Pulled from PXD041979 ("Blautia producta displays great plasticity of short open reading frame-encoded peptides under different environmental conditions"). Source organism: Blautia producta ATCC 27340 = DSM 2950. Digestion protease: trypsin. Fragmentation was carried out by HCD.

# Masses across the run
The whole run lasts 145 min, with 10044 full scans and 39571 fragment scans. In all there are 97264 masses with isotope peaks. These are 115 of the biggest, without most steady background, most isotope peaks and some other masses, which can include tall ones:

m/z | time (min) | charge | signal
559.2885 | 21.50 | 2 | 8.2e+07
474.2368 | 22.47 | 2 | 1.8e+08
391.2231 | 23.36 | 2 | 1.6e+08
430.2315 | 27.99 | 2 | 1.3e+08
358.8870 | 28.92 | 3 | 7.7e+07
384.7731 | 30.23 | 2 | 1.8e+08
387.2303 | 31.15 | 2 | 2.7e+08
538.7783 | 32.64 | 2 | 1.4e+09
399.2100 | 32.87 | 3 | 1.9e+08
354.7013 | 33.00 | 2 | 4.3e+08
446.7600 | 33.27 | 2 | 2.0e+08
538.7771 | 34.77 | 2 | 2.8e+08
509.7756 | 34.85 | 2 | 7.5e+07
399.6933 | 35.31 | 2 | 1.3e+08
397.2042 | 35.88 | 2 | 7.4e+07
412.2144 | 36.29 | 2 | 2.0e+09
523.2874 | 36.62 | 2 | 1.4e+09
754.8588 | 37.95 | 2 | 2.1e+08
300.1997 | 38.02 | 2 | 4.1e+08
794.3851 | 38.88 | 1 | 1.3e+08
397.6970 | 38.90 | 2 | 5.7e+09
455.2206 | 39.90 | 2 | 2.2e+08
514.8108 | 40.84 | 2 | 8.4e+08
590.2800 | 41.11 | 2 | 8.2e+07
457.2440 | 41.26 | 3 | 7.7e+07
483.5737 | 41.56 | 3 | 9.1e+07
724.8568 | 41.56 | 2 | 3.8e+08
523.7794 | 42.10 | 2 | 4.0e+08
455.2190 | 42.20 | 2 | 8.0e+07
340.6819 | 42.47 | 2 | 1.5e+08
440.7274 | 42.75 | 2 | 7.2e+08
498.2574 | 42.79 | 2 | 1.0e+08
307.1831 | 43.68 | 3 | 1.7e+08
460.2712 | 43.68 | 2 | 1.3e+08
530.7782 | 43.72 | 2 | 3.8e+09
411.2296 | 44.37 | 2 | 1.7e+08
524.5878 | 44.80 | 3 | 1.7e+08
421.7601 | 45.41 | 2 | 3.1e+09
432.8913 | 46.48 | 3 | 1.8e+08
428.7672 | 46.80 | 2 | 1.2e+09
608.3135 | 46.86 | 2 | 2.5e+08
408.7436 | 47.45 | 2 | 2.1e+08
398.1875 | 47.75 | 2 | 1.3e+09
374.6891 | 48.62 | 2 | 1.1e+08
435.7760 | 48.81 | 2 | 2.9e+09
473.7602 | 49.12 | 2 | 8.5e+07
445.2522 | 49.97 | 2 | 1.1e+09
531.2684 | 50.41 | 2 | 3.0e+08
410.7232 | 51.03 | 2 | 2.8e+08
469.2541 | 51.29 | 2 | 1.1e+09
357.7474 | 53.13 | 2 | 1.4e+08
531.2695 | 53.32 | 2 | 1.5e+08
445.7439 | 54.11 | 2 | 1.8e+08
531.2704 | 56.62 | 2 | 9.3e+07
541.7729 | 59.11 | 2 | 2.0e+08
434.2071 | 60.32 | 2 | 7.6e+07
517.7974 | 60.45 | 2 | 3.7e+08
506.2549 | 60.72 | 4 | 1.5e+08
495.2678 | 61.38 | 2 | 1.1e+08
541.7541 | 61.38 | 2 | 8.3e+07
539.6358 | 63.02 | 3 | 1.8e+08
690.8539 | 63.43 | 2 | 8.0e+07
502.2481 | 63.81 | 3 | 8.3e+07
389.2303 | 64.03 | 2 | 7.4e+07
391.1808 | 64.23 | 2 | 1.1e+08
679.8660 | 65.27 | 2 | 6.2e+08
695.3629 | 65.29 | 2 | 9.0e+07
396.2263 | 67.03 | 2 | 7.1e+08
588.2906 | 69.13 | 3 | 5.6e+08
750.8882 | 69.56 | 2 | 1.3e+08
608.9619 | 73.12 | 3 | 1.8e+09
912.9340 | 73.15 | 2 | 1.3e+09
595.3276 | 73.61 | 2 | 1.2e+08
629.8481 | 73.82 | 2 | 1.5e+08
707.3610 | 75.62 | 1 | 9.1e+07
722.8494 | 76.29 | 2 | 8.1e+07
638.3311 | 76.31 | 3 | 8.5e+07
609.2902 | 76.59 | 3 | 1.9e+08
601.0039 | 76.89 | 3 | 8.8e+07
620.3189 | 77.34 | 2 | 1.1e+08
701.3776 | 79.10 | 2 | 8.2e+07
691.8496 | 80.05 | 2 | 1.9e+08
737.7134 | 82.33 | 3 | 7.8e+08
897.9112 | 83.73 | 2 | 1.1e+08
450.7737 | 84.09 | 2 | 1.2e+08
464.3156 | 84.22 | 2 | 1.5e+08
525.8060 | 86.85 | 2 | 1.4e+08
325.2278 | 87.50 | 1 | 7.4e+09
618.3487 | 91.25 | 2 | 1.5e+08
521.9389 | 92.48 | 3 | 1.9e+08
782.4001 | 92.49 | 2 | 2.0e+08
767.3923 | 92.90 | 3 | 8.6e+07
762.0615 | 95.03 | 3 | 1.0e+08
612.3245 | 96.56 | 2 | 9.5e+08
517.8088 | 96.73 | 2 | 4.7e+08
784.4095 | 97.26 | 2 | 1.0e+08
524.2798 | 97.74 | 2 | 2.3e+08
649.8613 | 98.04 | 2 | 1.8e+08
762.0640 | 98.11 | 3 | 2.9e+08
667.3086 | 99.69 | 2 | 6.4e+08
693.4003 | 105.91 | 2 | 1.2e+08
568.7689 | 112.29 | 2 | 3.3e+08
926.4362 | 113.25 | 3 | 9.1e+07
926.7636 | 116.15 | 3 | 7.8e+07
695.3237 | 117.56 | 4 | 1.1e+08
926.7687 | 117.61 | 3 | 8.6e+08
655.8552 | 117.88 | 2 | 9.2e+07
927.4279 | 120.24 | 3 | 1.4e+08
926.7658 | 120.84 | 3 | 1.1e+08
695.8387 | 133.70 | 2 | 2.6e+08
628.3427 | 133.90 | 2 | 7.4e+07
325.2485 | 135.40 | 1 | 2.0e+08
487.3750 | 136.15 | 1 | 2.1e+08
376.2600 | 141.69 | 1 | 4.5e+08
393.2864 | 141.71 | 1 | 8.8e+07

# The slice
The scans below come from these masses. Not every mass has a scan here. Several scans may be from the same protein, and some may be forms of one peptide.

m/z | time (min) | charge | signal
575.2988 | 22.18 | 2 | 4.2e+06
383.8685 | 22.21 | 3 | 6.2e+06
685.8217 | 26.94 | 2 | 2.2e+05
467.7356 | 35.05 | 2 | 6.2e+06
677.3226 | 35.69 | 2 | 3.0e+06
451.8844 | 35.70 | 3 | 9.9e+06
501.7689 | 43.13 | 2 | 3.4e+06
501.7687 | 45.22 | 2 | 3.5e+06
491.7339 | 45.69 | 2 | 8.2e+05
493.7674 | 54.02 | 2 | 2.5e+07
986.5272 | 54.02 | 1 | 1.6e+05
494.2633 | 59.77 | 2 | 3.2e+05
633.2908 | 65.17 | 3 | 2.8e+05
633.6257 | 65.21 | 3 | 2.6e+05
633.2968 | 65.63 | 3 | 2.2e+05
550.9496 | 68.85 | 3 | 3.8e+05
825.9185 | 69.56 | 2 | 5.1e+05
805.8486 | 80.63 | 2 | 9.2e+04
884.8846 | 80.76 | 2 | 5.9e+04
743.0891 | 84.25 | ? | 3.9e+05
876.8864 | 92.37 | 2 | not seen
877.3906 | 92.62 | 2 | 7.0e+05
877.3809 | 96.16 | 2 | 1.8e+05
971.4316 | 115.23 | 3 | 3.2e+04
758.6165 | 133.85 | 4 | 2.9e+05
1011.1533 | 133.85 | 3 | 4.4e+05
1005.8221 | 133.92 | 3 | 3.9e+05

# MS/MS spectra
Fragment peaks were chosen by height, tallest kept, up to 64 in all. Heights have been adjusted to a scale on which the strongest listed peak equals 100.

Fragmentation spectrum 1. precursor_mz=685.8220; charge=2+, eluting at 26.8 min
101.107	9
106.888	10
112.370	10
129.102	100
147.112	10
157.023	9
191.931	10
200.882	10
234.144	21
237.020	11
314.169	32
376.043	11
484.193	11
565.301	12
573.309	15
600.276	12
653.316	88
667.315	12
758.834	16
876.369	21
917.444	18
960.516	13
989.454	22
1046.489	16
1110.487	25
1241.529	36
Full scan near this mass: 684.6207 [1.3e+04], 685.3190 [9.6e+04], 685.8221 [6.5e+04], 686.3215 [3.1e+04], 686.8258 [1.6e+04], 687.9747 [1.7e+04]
Top hit: KMEEESAALM[+15.9949]SK isolated at M+1 [firm]
Protein: Nucleoid-associated protein GXM18_18080 (GXM18_18080, A0ABX6JAV8)
Marked peaks: 147.11 is y1, 234.14 is y2, 565.30 is y5, 1110.49 is y10, 1241.53 is y11, 876.37 is b8, 989.45 is b9, 129.10 is y1-H2O, 1046.49 is y10-CH4SO, 101.11 is a1, 653.32 is precursor-CH4SO²⁺

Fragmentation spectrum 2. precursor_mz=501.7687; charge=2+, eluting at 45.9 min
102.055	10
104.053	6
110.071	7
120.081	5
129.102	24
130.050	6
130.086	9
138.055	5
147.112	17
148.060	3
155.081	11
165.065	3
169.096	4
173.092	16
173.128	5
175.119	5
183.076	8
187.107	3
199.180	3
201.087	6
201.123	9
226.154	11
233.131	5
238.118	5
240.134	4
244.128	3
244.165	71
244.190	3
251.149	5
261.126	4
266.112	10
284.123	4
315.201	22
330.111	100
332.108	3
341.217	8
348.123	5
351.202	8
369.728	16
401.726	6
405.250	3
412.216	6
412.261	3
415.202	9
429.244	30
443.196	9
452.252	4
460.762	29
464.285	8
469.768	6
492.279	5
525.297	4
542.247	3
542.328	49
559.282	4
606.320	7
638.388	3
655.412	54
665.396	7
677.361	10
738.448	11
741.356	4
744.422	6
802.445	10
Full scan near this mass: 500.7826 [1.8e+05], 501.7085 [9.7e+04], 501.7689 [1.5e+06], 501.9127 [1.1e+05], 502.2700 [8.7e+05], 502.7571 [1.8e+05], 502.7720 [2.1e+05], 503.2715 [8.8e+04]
Top hit: EAM[+15.9949]LLNAPK [firm]
Protein: Aspartyl/glutamyl-tRNA(Asn/Gln) amidotransferase subunit C (gatC, A0ABX6J8X1)
Marked peaks: 147.11 is y1, 244.17 is y2, 315.20 is y3, 429.24 is y4, 542.33 is y5, 655.41 is y6, 802.45 is y7, 401.73 is y7²⁺, 201.09 is b2, 348.12 is b3, 129.10 is y1-H2O, 130.09 is y1-NH3, 226.15 is y2-H2O, 412.22 is y4-NH3, 525.30 is y5-NH3, 638.39 is y6-NH3, 738.45 is y7-CH4SO, 369.73 is y7-CH4SO²⁺, 183.08 is b2-H2O, 284.12 is b3-CH4SO, 330.11 is b3-H2O, 443.20 is b4-H2O, 741.36 is b7-H2O, 102.06 is a1, 173.09 is a2, 469.77 is precursor-CH4SO²⁺, 169.10 is internal AP, 233.13 is internal M[+15.9949]L-CO, 261.13 is internal M[+15.9949]L, 341.22 is internal LLN, 104.05 is immonium M

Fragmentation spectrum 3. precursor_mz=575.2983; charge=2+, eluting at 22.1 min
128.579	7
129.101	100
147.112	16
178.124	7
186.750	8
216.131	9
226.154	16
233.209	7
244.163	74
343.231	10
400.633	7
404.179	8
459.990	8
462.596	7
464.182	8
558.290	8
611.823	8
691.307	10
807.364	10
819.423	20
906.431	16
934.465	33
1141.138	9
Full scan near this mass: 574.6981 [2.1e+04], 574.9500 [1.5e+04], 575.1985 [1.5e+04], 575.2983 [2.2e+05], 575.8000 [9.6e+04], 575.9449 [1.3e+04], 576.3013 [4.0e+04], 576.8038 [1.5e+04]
Top hit: SKDGQYQVPK [firm]
Protein: Aspartyl/glutamyl-tRNA(Asn/Gln) amidotransferase subunit C (gatC, A0ABX6J8X1)
Marked peaks: 147.11 is y1, 244.16 is y2, 343.23 is y3, 819.42 is y7, 934.47 is y8, 216.13 is b2, 807.36 is b7, 404.18 is b7²⁺, 906.43 is b8, 129.10 is y1-H2O, 226.15 is y2-H2O

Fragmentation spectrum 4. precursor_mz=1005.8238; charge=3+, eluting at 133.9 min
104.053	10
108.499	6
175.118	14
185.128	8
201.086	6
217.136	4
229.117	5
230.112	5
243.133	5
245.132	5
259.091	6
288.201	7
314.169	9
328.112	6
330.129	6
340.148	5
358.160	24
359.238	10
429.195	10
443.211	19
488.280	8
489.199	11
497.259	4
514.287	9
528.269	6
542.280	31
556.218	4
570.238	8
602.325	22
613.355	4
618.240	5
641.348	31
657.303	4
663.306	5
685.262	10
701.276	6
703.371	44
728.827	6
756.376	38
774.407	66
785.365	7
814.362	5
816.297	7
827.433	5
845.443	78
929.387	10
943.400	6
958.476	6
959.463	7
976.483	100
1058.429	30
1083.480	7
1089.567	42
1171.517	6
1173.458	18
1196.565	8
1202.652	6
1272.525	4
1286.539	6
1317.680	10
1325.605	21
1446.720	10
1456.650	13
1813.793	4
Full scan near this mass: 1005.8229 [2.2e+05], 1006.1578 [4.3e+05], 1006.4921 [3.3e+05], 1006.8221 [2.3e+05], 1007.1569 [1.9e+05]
Top hit: LAEEVVDPDDIEMLEDLIMAATNEALR [firm]
Protein: Nucleoid-associated protein GXM18_18080 (GXM18_18080, A0ABX6JAV8)
Marked peaks: 175.12 is y1, 288.20 is y2, 359.24 is y3, 488.28 is y4, 602.33 is y5, 703.37 is y6, 774.41 is y7, 845.44 is y8, 976.48 is y9, 1089.57 is y10, 1202.65 is y11, 1317.68 is y12, 1446.72 is y13, 185.13 is b2, 314.17 is b3, 443.21 is b4, 542.28 is b5, 641.35 is b6, 756.38 is b7, 1083.48 is b10, 1196.57 is b11, 1325.61 is b12, 1456.65 is b13, 1813.79 is b16, 827.43 is y8-H2O, 958.48 is y9-H2O, 959.46 is y9-NH3, 514.29 is a5, 613.36 is a6, 201.09 is internal AE, 217.14 is internal ML-CO, 229.12 is internal EV, 243.13 is internal IE, 245.13 is internal ML, 259.09 is internal EE, 328.11 is internal DPD, 330.13 is internal AEE, 340.15 is internal EEV-H2O, 358.16 is internal EEV, 429.20 is internal AEEV, 489.20 is internal DIEM, 570.24 is internal PDDIE, 701.28 is internal PDDIEM, 104.05 is immonium M

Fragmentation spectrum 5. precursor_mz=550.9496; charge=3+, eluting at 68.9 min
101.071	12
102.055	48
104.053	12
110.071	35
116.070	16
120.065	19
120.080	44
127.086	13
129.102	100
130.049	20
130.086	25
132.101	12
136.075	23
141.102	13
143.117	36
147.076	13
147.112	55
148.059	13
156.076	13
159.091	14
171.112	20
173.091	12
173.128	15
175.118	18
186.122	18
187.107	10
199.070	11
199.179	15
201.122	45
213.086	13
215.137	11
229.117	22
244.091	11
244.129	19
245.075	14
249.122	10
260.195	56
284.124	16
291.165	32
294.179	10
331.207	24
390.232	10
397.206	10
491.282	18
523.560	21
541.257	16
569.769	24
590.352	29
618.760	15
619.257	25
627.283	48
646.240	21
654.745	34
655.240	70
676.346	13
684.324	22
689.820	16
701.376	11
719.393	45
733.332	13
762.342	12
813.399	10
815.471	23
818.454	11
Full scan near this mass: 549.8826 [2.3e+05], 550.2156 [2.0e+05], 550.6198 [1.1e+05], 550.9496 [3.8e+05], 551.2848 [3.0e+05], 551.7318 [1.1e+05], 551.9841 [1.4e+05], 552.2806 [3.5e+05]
Top hit: EFTAAAGGGAVEVTVSGK [good]
Protein: Nucleoid-associated protein GXM18_18080 (GXM18_18080, A0ABX6JAV8)
Marked peaks: 147.11 is y1, 291.17 is y3, 390.23 is y4, 491.28 is y5, 590.35 is y6, 719.39 is y7, 818.45 is y8, 762.34 is b9, 129.10 is y1-H2O, 130.09 is y1-NH3, 186.12 is y2-H2O, 187.11 is y2-NH3, 701.38 is y7-H2O, 102.06 is a1, 249.12 is a2, 244.13 is internal TAA, 120.08 is immonium F

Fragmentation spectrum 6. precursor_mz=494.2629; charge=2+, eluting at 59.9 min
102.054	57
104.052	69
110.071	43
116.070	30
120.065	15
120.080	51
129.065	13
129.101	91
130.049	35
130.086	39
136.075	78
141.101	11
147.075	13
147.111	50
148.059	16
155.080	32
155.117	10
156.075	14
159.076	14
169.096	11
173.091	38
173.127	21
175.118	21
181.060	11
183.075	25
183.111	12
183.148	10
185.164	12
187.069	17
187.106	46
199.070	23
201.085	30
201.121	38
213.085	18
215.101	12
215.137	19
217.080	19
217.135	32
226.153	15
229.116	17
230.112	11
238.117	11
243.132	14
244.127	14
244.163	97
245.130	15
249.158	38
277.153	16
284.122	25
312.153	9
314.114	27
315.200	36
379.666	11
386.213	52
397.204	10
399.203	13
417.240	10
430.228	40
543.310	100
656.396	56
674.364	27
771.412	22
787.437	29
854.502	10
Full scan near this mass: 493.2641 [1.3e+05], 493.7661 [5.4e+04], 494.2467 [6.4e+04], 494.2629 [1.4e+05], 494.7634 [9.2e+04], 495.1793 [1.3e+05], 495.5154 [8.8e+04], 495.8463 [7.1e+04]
Relative to scan 2, this peptide measures about 15.01 Da lighter. The peaks in common include that scan's b2, y1, y2 and y3. Shifted by that mass: that scan's y7 to 787.44.
Top hit: EAMLLN[+0.9840]APK [firm]
Protein: Aspartyl/glutamyl-tRNA(Asn/Gln) amidotransferase subunit C (gatC, A0ABX6J8X1)
Marked peaks: 147.11 is y1, 244.16 is y2, 315.20 is y3, 430.23 is y4, 543.31 is y5, 656.40 is y6, 787.44 is y7, 201.09 is b2, 129.10 is y1-H2O, 130.09 is y1-NH3, 226.15 is y2-H2O, 183.08 is b2-H2O, 314.11 is b3-H2O, 102.05 is a1, 173.09 is a2, 284.12 is internal N[+0.9840]AP, 397.20 is internal LN[+0.9840]AP, 104.05 is immonium M

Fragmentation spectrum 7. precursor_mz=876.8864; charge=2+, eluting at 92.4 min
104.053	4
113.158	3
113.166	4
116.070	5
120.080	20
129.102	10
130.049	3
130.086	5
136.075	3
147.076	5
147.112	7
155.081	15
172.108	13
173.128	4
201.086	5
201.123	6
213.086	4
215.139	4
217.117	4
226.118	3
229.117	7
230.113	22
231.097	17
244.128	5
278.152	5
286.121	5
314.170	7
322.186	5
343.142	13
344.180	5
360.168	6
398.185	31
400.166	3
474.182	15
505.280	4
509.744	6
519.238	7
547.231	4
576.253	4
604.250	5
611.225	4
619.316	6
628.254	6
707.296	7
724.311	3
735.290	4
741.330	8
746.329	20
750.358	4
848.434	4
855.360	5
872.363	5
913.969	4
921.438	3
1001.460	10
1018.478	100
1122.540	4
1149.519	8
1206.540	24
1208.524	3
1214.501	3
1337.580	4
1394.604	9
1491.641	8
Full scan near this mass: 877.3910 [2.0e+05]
Top hit: GGFPGMGMPGNMNNLMK [firm]
Protein: Nucleoid-associated protein GXM18_18080 (GXM18_18080, A0ABX6JAV8)
Marked peaks: 147.11 is y1, 278.15 is y2, 505.28 is y4, 619.32 is y5, 750.36 is y6, 921.44 is y8, 1018.48 is y9, 509.74 is y9²⁺, 1149.52 is y10, 1206.54 is y11, 1337.58 is y12, 1394.60 is y13, 1491.64 is y14, 746.33 is y14²⁺, 547.23 is b6, 604.25 is b7, 735.29 is b8, 129.10 is y1-H2O, 130.09 is y1-NH3, 1001.46 is y9-NH3, 398.19 is b5-H2O, 519.24 is a6, 707.30 is a8, 155.08 is internal PG, 286.12 is internal PGM, 343.14 is internal PGMG, 400.17 is internal MPGN, 474.18 is internal PGMGM, 104.05 is immonium M, 120.08 is immonium F

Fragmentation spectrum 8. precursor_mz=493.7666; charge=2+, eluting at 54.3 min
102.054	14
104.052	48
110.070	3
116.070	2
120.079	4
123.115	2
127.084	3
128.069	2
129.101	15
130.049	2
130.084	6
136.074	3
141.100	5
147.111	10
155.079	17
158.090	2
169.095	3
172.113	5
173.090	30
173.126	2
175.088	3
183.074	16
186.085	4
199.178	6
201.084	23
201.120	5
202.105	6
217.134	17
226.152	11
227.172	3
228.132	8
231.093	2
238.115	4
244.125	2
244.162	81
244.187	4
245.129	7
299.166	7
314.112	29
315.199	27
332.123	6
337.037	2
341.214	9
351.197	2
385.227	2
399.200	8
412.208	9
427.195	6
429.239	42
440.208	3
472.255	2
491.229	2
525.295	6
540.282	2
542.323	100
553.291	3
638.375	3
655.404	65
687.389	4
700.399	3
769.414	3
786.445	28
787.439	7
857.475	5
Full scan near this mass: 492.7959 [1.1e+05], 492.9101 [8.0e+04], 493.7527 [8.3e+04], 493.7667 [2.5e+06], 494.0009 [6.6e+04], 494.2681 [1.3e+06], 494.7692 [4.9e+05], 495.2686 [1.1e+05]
Compared with scan 6, the neutral mass is about 0.99 Da lighter. Recurring here: that scan's b2, y1, y2 and y3. Moved by the same mass: scan 6's y4 to 429.24, y5 to 542.32, y6 to 655.40, y7 to 786.45.
Top hit: EAMLLNAPK [good]
Protein: Aspartyl/glutamyl-tRNA(Asn/Gln) amidotransferase subunit C (gatC, A0ABX6J8X1)
Marked peaks: 147.11 is y1, 244.16 is y2, 315.20 is y3, 429.24 is y4, 542.32 is y5, 655.40 is y6, 786.45 is y7, 857.48 is y8, 201.08 is b2, 332.12 is b3, 129.10 is y1-H2O, 130.08 is y1-NH3, 226.15 is y2-H2O, 525.30 is y5-NH3, 638.38 is y6-NH3, 769.41 is y7-NH3, 183.07 is b2-H2O, 314.11 is b3-H2O, 427.20 is b4-H2O, 540.28 is b5-H2O, 102.05 is a1, 173.09 is a2, 141.10 is internal AP-CO, 158.09 is internal NA-CO, 169.10 is internal AP, 186.09 is internal NA, 199.18 is internal LL-CO, 217.13 is internal ML-CO, 227.17 is internal LL, 228.13 is internal LN, 245.13 is internal ML, 299.17 is internal LNA, 341.21 is internal LLN, 472.26 is internal MLLN, 104.05 is immonium M

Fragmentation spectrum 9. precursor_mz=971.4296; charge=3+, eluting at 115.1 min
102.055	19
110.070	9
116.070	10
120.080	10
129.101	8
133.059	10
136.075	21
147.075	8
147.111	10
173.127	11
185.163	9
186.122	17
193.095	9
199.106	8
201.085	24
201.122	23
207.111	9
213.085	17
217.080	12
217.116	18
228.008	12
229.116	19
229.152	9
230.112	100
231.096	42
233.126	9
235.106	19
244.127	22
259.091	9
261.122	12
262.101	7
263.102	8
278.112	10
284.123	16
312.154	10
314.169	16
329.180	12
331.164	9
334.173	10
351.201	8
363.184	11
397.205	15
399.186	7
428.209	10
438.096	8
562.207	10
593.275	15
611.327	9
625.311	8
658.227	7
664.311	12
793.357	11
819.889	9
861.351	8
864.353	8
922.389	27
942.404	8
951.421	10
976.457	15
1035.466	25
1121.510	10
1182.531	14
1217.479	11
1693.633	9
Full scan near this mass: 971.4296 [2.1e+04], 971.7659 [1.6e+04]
Top hit: DFIQQNYTPYEGDGTFLEEATEDTK isolated at M+1 [fair]; DFIQQN[+0.9840]YTPYEGDGTFLEEATEDTK [speculative]
Protein: Formate acetyltransferase (pflB_1, A0ABZ0UDE4), if the peptide is right
Marked peaks (best match): 147.11 is y1, 363.18 is y3, 593.28 is y5, 664.31 is y6, 793.36 is y7, 922.39 is y8, 1035.47 is y9, 1182.53 is y10, 951.42 is y17²⁺, 263.10 is b2, 129.10 is y1-H2O, 116.07 is y2-NH3²⁺, 942.40 is y17-H2O²⁺, 235.11 is a2, 562.21 is internal PYEGD, 102.06 is immonium E, 120.08 is immonium F, 136.08 is immonium Y

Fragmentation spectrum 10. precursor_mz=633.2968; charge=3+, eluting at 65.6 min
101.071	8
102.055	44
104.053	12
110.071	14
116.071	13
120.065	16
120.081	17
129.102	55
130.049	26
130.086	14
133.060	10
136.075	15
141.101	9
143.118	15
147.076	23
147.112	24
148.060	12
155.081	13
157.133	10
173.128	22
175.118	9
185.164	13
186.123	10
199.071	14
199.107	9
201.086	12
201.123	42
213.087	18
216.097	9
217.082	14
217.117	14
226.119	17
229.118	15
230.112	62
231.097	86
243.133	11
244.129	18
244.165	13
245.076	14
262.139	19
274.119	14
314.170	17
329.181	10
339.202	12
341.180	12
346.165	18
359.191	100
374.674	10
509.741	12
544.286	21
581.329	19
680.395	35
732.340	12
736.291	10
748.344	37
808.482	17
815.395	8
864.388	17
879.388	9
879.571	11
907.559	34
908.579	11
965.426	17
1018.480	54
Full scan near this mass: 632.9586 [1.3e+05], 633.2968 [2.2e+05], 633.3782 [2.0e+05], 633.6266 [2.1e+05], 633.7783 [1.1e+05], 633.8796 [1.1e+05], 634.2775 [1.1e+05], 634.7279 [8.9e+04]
Top hit: KGGFPGM[+15.9949]GMPGNMNNLMK isolated at M+1 [tentative]
Protein: Nucleoid-associated protein GXM18_18080 (GXM18_18080, A0ABX6JAV8), if the peptide is right
Marked peaks: 147.11 is y1, 1018.48 is y9, 509.74 is y9²⁺, 186.12 is b2, 544.29 is b6, 346.17 is b7²⁺, 748.34 is b8, 374.67 is b8²⁺, 879.39 is b9, 129.10 is y1-H2O, 130.09 is y1-NH3, 226.12 is b3-NH3, 104.05 is immonium M, 120.08 is immonium F

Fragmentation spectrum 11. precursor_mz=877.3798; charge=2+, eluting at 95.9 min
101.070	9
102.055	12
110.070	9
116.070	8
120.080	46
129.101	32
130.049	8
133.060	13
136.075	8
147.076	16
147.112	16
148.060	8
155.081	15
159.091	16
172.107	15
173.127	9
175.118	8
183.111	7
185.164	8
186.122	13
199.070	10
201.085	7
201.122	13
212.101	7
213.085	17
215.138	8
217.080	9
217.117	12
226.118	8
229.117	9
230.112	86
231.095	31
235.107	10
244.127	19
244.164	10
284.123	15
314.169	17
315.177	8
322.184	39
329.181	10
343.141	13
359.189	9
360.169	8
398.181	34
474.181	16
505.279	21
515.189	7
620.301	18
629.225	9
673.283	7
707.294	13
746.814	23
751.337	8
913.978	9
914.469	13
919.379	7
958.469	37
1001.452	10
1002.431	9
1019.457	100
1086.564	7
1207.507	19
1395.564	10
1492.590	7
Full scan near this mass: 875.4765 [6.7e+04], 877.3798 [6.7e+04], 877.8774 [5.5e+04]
Against scan 7, this peptide measures about 0.99 Da heavier. Recurring here: scan 7's y1 and y4. Moved by the same mass: scan 7's y5 to 620.30, y6 to 751.34, y9 to 1019.46, y11 to 1207.51, y13 to 1395.56.
Top hit: GGFPGMGMPGNMN[+0.9840]NLMK [good]; GGFPGMGMPGNMNN[+0.9840]LMK [speculative]
Protein: Nucleoid-associated protein GXM18_18080 (GXM18_18080, A0ABX6JAV8)
Marked peaks (best match): 147.11 is y1, 505.28 is y4, 620.30 is y5, 751.34 is y6, 1019.46 is y9, 1207.51 is y11, 1395.56 is y13, 746.81 is y14²⁺, 129.10 is y1-H2O, 1002.43 is y9-NH3, 398.18 is b5-H2O, 343.14 is internal PGMG, 474.18 is internal PGMGM, 515.19 is internal PGNMN[+0.9840], 629.23 is internal PGNMN[+0.9840]N, 120.08 is immonium F

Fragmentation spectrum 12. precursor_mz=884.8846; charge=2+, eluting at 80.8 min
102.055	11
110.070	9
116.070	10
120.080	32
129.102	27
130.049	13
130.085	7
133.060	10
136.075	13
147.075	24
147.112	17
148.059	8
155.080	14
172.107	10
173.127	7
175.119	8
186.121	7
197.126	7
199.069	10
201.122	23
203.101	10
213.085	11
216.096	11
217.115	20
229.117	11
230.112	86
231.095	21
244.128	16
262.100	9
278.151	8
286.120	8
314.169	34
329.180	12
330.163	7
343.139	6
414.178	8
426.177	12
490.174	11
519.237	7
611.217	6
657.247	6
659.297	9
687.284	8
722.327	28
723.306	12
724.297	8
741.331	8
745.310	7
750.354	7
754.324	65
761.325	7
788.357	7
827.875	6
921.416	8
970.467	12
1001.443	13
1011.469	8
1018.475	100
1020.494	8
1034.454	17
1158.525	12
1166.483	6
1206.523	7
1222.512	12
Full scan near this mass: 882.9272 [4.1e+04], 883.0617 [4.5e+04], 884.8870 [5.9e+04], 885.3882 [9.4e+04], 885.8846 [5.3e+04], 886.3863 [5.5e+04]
Against scan 7, the neutral mass is about 16.00 Da heavier. Recurring here: that scan's y1, y2, y6 and y9. Shifted by that mass, divided by the ion's charge: that scan's y14²⁺ to 754.32.
Top hit: GGFPGMGM[+15.9949]PGNMNNLMK [tentative]; GGFPGM[+15.9949]GMPGNMNNLMK [speculative]
Protein: Nucleoid-associated protein GXM18_18080 (GXM18_18080, A0ABX6JAV8)
Marked peaks (best match): 147.11 is y1, 278.15 is y2, 750.35 is y6, 921.42 is y8, 1018.48 is y9, 754.32 is y14²⁺, 129.10 is y1-H2O, 130.09 is y1-NH3, 1001.44 is y9-NH3, 1158.53 is y11-CH4SO, 722.33 is y14-CH4SO²⁺, 687.28 is b8-CH4SO, 286.12 is internal PGM, 343.14 is internal PGMG, 490.17 is internal PGMGM[+15.9949], 120.08 is immonium F

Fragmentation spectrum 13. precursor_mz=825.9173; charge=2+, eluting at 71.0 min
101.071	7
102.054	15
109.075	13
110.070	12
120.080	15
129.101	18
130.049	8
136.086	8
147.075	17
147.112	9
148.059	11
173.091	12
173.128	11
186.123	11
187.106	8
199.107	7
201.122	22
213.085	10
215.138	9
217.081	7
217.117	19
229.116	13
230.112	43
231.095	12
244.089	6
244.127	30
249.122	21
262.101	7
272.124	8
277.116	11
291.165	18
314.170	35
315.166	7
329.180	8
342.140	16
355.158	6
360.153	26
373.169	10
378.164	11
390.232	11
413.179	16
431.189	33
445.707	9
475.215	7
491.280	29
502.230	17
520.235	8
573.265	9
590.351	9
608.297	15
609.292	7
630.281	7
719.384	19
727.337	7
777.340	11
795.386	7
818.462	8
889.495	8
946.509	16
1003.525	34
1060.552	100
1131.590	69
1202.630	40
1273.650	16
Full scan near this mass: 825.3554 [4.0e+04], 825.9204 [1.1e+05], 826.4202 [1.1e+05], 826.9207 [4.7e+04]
The same neutral mass as scan 5, in a different charge state, but 2 min later. The peaks in common include scan 5's y1, y3, y4, y5, y6, y7 and y8.
Top hit: EFTAAAGGGAVEVTVSGK [firm]
Protein: Nucleoid-associated protein GXM18_18080 (GXM18_18080, A0ABX6JAV8)
Marked peaks: 147.11 is y1, 291.17 is y3, 390.23 is y4, 491.28 is y5, 590.35 is y6, 719.38 is y7, 818.46 is y8, 889.50 is y9, 946.51 is y10, 1003.53 is y11, 1060.55 is y12, 1131.59 is y13, 1202.63 is y14, 1273.65 is y15, 277.12 is b2, 378.16 is b3, 520.24 is b5, 129.10 is y1-H2O, 186.12 is y2-H2O, 187.11 is y2-NH3, 360.15 is b3-H2O, 431.19 is b4-H2O, 502.23 is b5-H2O, 573.27 is b6-H2O, 630.28 is b7-H2O, 102.05 is a1, 249.12 is a2, 173.09 is internal TA, 173.13 is internal VT-CO, 201.12 is internal VT, 229.12 is internal VE, 244.13 is internal TAA, 315.17 is internal TAAA, 120.08 is immonium F

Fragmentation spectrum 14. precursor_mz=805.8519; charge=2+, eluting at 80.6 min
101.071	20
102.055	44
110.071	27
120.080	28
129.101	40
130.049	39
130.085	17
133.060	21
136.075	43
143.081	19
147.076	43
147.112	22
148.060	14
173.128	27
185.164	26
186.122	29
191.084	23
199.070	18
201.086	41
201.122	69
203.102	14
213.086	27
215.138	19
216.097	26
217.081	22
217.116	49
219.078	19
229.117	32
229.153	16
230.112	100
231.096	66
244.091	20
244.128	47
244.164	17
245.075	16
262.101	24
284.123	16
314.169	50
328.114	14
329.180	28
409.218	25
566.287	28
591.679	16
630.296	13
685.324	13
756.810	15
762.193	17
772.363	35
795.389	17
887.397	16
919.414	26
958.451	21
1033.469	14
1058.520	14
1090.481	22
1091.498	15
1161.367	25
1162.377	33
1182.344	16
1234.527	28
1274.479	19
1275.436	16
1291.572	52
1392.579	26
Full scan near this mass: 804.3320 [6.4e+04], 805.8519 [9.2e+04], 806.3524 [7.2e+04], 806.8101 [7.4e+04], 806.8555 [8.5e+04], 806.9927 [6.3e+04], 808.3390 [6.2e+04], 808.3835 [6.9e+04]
Top hit: SMTGGSGNFSFEFSR [firm]
Protein: Elongation factor G (GXM18_04215, A0ABX6J3W9)
Marked peaks: 409.22 is y3, 685.32 is y5, 772.36 is y6, 919.41 is y7, 1033.47 is y8, 1090.48 is y9, 1234.53 is y11, 1291.57 is y12, 219.08 is b2, 191.08 is a2, 102.06 is immonium E, 120.08 is immonium F

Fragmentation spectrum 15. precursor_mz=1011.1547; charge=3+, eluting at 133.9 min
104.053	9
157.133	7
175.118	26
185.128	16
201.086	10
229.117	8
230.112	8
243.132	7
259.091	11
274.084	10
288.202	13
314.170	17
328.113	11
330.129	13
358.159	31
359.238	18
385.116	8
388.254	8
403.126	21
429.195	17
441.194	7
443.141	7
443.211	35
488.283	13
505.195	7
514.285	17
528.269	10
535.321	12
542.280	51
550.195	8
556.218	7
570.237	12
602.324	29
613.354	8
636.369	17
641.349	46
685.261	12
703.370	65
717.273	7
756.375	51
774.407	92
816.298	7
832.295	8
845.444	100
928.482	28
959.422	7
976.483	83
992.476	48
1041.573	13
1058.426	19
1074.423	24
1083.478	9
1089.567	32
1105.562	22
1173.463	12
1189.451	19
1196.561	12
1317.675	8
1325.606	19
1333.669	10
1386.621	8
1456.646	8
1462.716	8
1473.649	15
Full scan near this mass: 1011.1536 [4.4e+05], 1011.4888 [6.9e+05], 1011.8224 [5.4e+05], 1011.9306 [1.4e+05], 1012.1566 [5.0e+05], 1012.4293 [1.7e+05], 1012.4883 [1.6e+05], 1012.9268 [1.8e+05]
Compared with scan 4, this peptide measures about 15.99 Da heavier. Recurring here: that scan's y1, y2, y3, y4, y5, y6, y7 and y8. Moved by the same mass: scan 4's y9 to 992.48, y10 to 1105.56, y12 to 1333.67, y13 to 1462.72.
Top hit: LAEEVVDPDDIEMLEDLIM[+15.9949]AATNEALR [firm]
Protein: Nucleoid-associated protein GXM18_18080 (GXM18_18080, A0ABX6JAV8)
Marked peaks: 175.12 is y1, 288.20 is y2, 359.24 is y3, 488.28 is y4, 602.32 is y5, 703.37 is y6, 774.41 is y7, 845.44 is y8, 992.48 is y9, 1105.56 is y10, 1333.67 is y12, 1462.72 is y13, 185.13 is b2, 314.17 is b3, 443.21 is b4, 542.28 is b5, 641.35 is b6, 756.38 is b7, 1083.48 is b10, 1196.56 is b11, 1325.61 is b12, 1456.65 is b13, 928.48 is y9-CH4SO, 157.13 is a2, 514.29 is a5, 613.35 is a6, 201.09 is internal AE, 229.12 is internal EV, 243.13 is internal IE, 259.09 is internal EE, 328.11 is internal DPD, 330.13 is internal AEE, 358.16 is internal EEV, 429.20 is internal AEEV, 441.19 is internal PDDI, 443.14 is internal DPDD, 570.24 is internal PDDIE, 104.05 is immonium M

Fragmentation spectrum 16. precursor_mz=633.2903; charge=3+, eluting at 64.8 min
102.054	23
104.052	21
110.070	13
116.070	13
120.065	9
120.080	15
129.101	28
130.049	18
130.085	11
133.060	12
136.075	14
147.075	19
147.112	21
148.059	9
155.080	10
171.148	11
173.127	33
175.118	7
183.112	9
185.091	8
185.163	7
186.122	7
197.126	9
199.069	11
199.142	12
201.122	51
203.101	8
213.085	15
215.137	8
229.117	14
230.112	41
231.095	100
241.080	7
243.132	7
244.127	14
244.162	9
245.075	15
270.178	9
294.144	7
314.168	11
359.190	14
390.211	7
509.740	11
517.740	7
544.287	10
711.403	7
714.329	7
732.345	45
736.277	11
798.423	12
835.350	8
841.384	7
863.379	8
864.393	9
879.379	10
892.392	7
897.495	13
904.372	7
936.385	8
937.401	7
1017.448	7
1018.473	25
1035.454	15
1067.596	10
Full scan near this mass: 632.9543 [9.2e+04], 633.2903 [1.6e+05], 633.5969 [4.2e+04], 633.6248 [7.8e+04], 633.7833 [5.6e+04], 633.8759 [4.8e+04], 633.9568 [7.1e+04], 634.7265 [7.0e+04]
Top hit: KGGFPGMGM[+15.9949]PGNMNNLMK isolated at M+1 [fair]; KGGFPGMGMPGNMNNLM[+15.9949]K isolated at M+1 [speculative]
Protein: Nucleoid-associated protein GXM18_18080 (GXM18_18080, A0ABX6JAV8), if the peptide is right
Marked peaks (best match): 147.11 is y1, 864.39 is y7, 1018.47 is y9, 509.74 is y9²⁺, 186.12 is b2, 390.21 is b4, 544.29 is b6, 732.35 is b8, 879.38 is b9, 129.10 is y1-H2O, 130.09 is y1-NH3, 714.33 is b8-H2O, 104.05 is immonium M, 120.08 is immonium F

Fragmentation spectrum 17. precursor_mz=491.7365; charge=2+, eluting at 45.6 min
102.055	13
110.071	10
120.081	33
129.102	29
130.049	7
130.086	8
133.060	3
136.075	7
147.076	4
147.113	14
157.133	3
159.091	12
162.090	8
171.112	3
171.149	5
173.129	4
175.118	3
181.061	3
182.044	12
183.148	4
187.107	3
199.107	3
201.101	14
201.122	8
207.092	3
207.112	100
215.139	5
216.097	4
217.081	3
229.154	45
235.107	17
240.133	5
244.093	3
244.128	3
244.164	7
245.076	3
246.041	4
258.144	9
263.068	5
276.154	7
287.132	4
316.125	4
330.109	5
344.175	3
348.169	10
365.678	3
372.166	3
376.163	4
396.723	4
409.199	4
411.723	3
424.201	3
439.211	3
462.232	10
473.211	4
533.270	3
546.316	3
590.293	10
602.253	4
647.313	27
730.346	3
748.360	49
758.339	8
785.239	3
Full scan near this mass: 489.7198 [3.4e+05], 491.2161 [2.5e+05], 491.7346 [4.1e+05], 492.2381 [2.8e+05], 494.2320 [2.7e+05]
Top hit: SFTGGAWEK [firm]
Protein: Formate acetyltransferase (pflB_1, A0ABZ0UDE4)
Marked peaks: 147.11 is y1, 276.15 is y2, 462.23 is y3, 533.27 is y4, 590.29 is y5, 647.31 is y6, 748.36 is y7, 235.11 is b2, 129.10 is y1-H2O, 130.09 is y1-NH3, 258.14 is y2-H2O, 730.35 is y7-H2O, 365.68 is y7-H2O²⁺, 439.21 is y8-H2O²⁺, 207.11 is a2, 216.10 is internal TGG, 287.13 is internal TGGA, 372.17 is internal GGAW, 102.06 is immonium E, 120.08 is immonium F, 159.09 is immonium W

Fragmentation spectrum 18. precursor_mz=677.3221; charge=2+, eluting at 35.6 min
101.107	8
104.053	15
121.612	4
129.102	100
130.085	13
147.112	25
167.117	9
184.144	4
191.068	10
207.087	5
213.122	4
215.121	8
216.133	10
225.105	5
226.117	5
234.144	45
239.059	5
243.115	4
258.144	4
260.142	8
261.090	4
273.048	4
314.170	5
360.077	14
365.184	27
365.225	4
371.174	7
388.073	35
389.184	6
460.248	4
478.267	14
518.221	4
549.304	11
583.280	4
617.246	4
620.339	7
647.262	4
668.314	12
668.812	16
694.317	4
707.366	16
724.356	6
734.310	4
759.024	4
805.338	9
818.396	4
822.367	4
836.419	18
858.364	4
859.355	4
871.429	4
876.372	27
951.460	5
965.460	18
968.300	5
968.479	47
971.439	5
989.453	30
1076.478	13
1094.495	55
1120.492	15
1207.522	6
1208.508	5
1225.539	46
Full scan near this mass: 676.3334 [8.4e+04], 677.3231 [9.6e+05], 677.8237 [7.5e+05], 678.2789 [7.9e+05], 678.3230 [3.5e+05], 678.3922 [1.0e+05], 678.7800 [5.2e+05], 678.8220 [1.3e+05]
Top hit: KMEEESAALMSK [firm]
Protein: Nucleoid-associated protein GXM18_18080 (GXM18_18080, A0ABX6JAV8)
Marked peaks: 147.11 is y1, 234.14 is y2, 365.18 is y3, 478.27 is y4, 549.30 is y5, 620.34 is y6, 707.37 is y7, 836.42 is y8, 965.46 is y9, 1094.50 is y10, 1225.54 is y11, 260.14 is b2, 389.18 is b3, 518.22 is b4, 647.26 is b5, 734.31 is b6, 805.34 is b7, 876.37 is b8, 989.45 is b9, 1120.49 is b10, 1207.52 is b11, 129.10 is y1-H2O, 130.09 is y1-NH3, 216.13 is y2-H2O, 818.40 is y8-H2O, 1076.48 is y10-H2O, 1208.51 is y11-NH3, 243.12 is b2-NH3, 371.17 is b3-H2O, 858.36 is b8-H2O, 859.36 is b8-NH3, 971.44 is b9-H2O, 101.11 is a1, 668.31 is precursor-H2O²⁺, 668.81 is precursor-NH3²⁺, 261.09 is internal ME, 104.05 is immonium M

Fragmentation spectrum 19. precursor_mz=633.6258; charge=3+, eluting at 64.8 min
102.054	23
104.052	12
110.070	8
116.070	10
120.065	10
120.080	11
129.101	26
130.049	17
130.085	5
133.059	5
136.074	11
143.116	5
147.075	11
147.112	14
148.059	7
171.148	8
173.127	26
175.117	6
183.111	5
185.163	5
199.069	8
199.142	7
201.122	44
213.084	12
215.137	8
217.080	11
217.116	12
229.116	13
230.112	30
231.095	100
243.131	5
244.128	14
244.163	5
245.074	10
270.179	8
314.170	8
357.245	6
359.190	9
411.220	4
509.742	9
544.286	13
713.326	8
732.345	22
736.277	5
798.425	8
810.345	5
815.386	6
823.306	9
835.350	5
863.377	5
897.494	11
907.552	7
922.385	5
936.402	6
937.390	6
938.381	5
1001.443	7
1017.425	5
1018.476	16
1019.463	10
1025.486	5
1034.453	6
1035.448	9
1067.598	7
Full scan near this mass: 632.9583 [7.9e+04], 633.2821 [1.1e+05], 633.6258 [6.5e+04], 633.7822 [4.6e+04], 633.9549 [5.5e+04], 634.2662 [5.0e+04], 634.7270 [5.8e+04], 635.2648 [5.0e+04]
Top hit: KGGFPGMGM[+15.9949]PGNMNNLMK isolated at M+2 [good]
Protein: Nucleoid-associated protein GXM18_18080 (GXM18_18080, A0ABX6JAV8)
Marked peaks: 147.11 is y1, 1018.48 is y9, 509.74 is y9²⁺, 544.29 is b6, 732.35 is b8, 129.10 is y1-H2O, 130.09 is y1-NH3, 1001.44 is y9-NH3, 815.39 is b9-CH4SO, 104.05 is immonium M, 120.08 is immonium F

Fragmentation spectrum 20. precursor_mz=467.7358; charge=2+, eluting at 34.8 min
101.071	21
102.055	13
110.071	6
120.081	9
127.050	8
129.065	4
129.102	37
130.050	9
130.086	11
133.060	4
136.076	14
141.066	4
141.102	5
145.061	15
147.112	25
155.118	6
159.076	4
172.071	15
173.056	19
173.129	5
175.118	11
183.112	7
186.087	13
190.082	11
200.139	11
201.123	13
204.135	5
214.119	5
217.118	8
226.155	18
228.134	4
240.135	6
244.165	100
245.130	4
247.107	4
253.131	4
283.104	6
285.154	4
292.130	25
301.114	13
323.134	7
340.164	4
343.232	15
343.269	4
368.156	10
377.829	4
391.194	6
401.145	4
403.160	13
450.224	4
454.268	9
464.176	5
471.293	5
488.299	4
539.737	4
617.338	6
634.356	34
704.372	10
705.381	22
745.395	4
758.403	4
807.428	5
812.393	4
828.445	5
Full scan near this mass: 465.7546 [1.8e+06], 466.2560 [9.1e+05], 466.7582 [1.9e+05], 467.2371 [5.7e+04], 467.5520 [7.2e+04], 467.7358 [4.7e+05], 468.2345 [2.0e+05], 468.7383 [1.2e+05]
Compared with scan 3, the neutral mass is about 215.13 Da lighter. Recurring here: that scan's y1, y2 and y3.
Top hit: DGQYQVPK [firm]
Protein: Aspartyl/glutamyl-tRNA(Asn/Gln) amidotransferase subunit C (gatC, A0ABX6J8X1)
Marked peaks: 147.11 is y1, 244.17 is y2, 343.23 is y3, 471.29 is y4, 634.36 is y5, 173.06 is b2, 301.11 is b3, 464.18 is b4, 129.10 is y1-H2O, 130.09 is y1-NH3, 226.16 is y2-H2O, 454.27 is y4-NH3, 283.10 is b3-H2O, 145.06 is a2, 186.09 is internal GQ, 200.14 is internal QV-CO, 228.13 is internal QV, 292.13 is internal QY, 391.19 is internal YQV, 101.07 is immonium Q, 136.08 is immonium Y

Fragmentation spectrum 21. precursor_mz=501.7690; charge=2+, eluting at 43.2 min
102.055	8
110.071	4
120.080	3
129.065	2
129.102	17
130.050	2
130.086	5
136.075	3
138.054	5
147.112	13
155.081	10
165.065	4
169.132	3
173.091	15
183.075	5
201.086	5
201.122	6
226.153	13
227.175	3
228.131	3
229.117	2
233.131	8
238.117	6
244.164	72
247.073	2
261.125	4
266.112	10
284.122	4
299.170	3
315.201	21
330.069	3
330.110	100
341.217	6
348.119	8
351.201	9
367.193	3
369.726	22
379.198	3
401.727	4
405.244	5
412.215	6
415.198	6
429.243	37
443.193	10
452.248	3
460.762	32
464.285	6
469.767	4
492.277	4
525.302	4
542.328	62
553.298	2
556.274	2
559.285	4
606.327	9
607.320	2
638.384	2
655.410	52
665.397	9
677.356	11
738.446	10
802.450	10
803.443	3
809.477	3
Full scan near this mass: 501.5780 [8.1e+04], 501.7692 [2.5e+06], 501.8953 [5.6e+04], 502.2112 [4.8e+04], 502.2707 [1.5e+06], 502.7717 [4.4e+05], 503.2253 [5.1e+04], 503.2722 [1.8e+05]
The same precursor as scan 2, but 3 min earlier. Shared peaks include that scan's y1, y2, y3, y4, y5, y6, y7 and y7²⁺.
Top hit: EAM[+15.9949]LLNAPK [firm]
Protein: Aspartyl/glutamyl-tRNA(Asn/Gln) amidotransferase subunit C (gatC, A0ABX6J8X1)
Marked peaks: 147.11 is y1, 244.16 is y2, 315.20 is y3, 429.24 is y4, 542.33 is y5, 655.41 is y6, 802.45 is y7, 401.73 is y7²⁺, 201.09 is b2, 348.12 is b3, 129.10 is y1-H2O, 130.09 is y1-NH3, 226.15 is y2-H2O, 412.22 is y4-NH3, 525.30 is y5-NH3, 638.38 is y6-NH3, 738.45 is y7-CH4SO, 369.73 is y7-CH4SO²⁺, 183.08 is b2-H2O, 284.12 is b3-CH4SO, 330.11 is b3-H2O, 443.19 is b4-H2O, 556.27 is b5-H2O, 102.06 is a1, 173.09 is a2, 469.77 is precursor-CH4SO²⁺, 227.18 is internal LL, 228.13 is internal LN, 233.13 is internal M[+15.9949]L-CO, 261.13 is internal M[+15.9949]L, 299.17 is internal LNA, 341.22 is internal LLN

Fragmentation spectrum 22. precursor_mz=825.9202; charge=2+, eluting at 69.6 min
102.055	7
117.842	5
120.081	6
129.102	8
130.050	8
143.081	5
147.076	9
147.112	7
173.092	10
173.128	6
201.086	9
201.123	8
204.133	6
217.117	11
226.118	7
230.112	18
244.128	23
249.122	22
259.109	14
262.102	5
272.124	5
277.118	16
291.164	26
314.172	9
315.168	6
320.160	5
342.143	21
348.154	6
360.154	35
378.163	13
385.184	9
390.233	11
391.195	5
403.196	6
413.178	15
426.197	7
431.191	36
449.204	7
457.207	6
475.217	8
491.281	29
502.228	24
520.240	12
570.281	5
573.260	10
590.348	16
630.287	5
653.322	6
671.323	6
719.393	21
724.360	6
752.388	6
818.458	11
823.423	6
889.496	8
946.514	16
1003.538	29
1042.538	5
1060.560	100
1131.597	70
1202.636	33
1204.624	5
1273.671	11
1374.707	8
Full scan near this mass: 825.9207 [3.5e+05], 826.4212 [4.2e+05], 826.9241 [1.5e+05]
Same neutral mass as scan 5, in a different charge state. Shared peaks include scan 5's y1, y3, y4, y5, y6, y7 and y8.
Top hit: EFTAAAGGGAVEVTVSGK [firm]
Protein: Nucleoid-associated protein GXM18_18080 (GXM18_18080, A0ABX6JAV8)
Marked peaks: 147.11 is y1, 204.13 is y2, 291.16 is y3, 390.23 is y4, 491.28 is y5, 590.35 is y6, 719.39 is y7, 818.46 is y8, 889.50 is y9, 946.51 is y10, 1003.54 is y11, 1060.56 is y12, 1131.60 is y13, 1202.64 is y14, 1273.67 is y15, 1374.71 is y16, 277.12 is b2, 378.16 is b3, 449.20 is b4, 520.24 is b5, 129.10 is y1-H2O, 752.39 is y17-H2O²⁺, 259.11 is b2-H2O, 360.15 is b3-H2O, 431.19 is b4-H2O, 502.23 is b5-H2O, 573.26 is b6-H2O, 630.29 is b7-H2O, 102.06 is a1, 249.12 is a2, 143.08 is internal AA, 173.09 is internal TA, 173.13 is internal VT-CO, 201.12 is internal VT, 226.12 is internal TAA-H2O, 244.13 is internal TAA, 320.16 is internal FTA, 391.20 is internal FTAA, 120.08 is immonium F

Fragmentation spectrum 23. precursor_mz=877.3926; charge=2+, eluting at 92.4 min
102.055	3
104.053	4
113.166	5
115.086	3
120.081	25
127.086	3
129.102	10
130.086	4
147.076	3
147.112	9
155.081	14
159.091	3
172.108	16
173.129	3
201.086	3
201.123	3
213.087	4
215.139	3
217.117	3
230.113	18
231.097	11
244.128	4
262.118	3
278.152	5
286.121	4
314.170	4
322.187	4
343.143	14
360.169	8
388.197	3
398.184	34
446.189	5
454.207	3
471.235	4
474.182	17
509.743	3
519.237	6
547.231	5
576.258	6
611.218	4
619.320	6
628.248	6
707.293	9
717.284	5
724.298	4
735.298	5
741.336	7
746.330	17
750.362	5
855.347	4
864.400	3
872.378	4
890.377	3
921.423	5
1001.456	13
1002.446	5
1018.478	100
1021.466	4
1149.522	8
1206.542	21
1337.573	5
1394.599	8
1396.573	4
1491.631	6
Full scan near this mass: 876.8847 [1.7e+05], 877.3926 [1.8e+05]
Top hit: GGFPGMGMPGNMNNLMK isolated at M+1 [firm]
Protein: Nucleoid-associated protein GXM18_18080 (GXM18_18080, A0ABX6JAV8)
Marked peaks: 147.11 is y1, 278.15 is y2, 619.32 is y5, 750.36 is y6, 864.40 is y7, 921.42 is y8, 1018.48 is y9, 509.74 is y9²⁺, 1149.52 is y10, 1206.54 is y11, 1337.57 is y12, 1394.60 is y13, 746.33 is y14²⁺, 262.12 is b3, 547.23 is b6, 735.30 is b8, 129.10 is y1-H2O, 130.09 is y1-NH3, 1001.46 is y9-NH3, 398.18 is b5-H2O, 717.28 is b8-H2O, 519.24 is a6, 707.29 is a8, 127.09 is internal PG-CO, 155.08 is internal PG, 286.12 is internal PGM, 343.14 is internal PGMG, 474.18 is internal PGMGM, 628.25 is internal PGNMNN, 104.05 is immonium M, 120.08 is immonium F

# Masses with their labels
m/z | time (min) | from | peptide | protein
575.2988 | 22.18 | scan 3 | SKDGQYQVPK | gatC
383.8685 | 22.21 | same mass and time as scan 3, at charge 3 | SKDGQYQVPK | gatC
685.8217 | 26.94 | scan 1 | KMEEESAALM[+15.9949]SK isolated at M+1 | Nucleoid-associated protein GXM18_18080 (A0ABX6JAV8)
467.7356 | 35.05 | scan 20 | DGQYQVPK | gatC
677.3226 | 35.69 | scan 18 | KMEEESAALMSK | Nucleoid-associated protein GXM18_18080 (A0ABX6JAV8)
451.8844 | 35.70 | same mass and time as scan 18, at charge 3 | KMEEESAALMSK | Nucleoid-associated protein GXM18_18080 (A0ABX6JAV8)
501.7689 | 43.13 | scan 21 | EAM[+15.9949]LLNAPK | gatC
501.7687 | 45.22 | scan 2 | EAM[+15.9949]LLNAPK | gatC
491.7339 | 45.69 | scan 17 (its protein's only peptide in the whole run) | SFTGGAWEK | Formate acetyltransferase (A0ABZ0UDE4) (rests on one peptide)
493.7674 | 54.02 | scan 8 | EAMLLNAPK | gatC
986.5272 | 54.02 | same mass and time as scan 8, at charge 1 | EAMLLNAPK | gatC
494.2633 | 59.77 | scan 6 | EAMLLN[+0.9840]APK | gatC
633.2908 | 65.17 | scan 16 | KGGFPGMGM[+15.9949]PGNMNNLMK isolated at M+1 (uncertain) | Nucleoid-associated protein GXM18_18080 (A0ABX6JAV8), if the peptide is right
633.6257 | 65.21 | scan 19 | KGGFPGMGM[+15.9949]PGNMNNLMK isolated at M+2 | Nucleoid-associated protein GXM18_18080 (A0ABX6JAV8)
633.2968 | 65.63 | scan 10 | KGGFPGM[+15.9949]GMPGNMNNLMK isolated at M+1 (uncertain) | Nucleoid-associated protein GXM18_18080 (A0ABX6JAV8), if the peptide is right
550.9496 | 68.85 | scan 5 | EFTAAAGGGAVEVTVSGK | Nucleoid-associated protein GXM18_18080 (A0ABX6JAV8)
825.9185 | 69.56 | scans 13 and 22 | EFTAAAGGGAVEVTVSGK | Nucleoid-associated protein GXM18_18080 (A0ABX6JAV8)
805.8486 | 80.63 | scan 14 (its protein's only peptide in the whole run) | SMTGGSGNFSFEFSR | Elongation factor G (A0ABX6J3W9) (rests on one peptide)
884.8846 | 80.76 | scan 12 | GGFPGMGM[+15.9949]PGNMNNLMK (site uncertain) | Nucleoid-associated protein GXM18_18080 (A0ABX6JAV8)
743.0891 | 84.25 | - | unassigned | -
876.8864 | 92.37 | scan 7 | GGFPGMGMPGNMNNLMK | Nucleoid-associated protein GXM18_18080 (A0ABX6JAV8)
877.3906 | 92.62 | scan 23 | GGFPGMGMPGNMNNLMK isolated at M+1 | Nucleoid-associated protein GXM18_18080 (A0ABX6JAV8)
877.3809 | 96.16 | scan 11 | GGFPGMGMPGNMN[+0.9840]NLMK (site uncertain) | Nucleoid-associated protein GXM18_18080 (A0ABX6JAV8)
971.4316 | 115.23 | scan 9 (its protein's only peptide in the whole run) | DFIQQNYTPYEGDGTFLEEATEDTK isolated at M+1 (uncertain) | Formate acetyltransferase (A0ABZ0UDE4), if the peptide is right (rests on one peptide)
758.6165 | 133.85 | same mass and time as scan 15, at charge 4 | LAEEVVDPDDIEMLEDLIM[+15.9949]AATNEALR | Nucleoid-associated protein GXM18_18080 (A0ABX6JAV8)
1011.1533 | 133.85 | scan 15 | LAEEVVDPDDIEMLEDLIM[+15.9949]AATNEALR | Nucleoid-associated protein GXM18_18080 (A0ABX6JAV8)
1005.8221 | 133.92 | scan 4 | LAEEVVDPDDIEMLEDLIMAATNEALR | Nucleoid-associated protein GXM18_18080 (A0ABX6JAV8)

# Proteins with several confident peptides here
- Scans 1, 4, 5, 7, 11, 12, 13, 15, 18, 19, 22 and 23: 5 peptides of Nucleoid-associated protein GXM18_18080 (GXM18_18080, A0ABX6JAV8). These scans cover residues 4-21, 41-58 and 66-104 of its 118 residues. Scans 10 and 16 may belong here too.
- Scans 2, 3, 6, 8, 20 and 21: 3 peptides of Aspartyl/glutamyl-tRNA(Asn/Gln) amidotransferase subunit C (gatC, A0ABX6J8X1). These scans cover residues 77-95 of its 98 residues.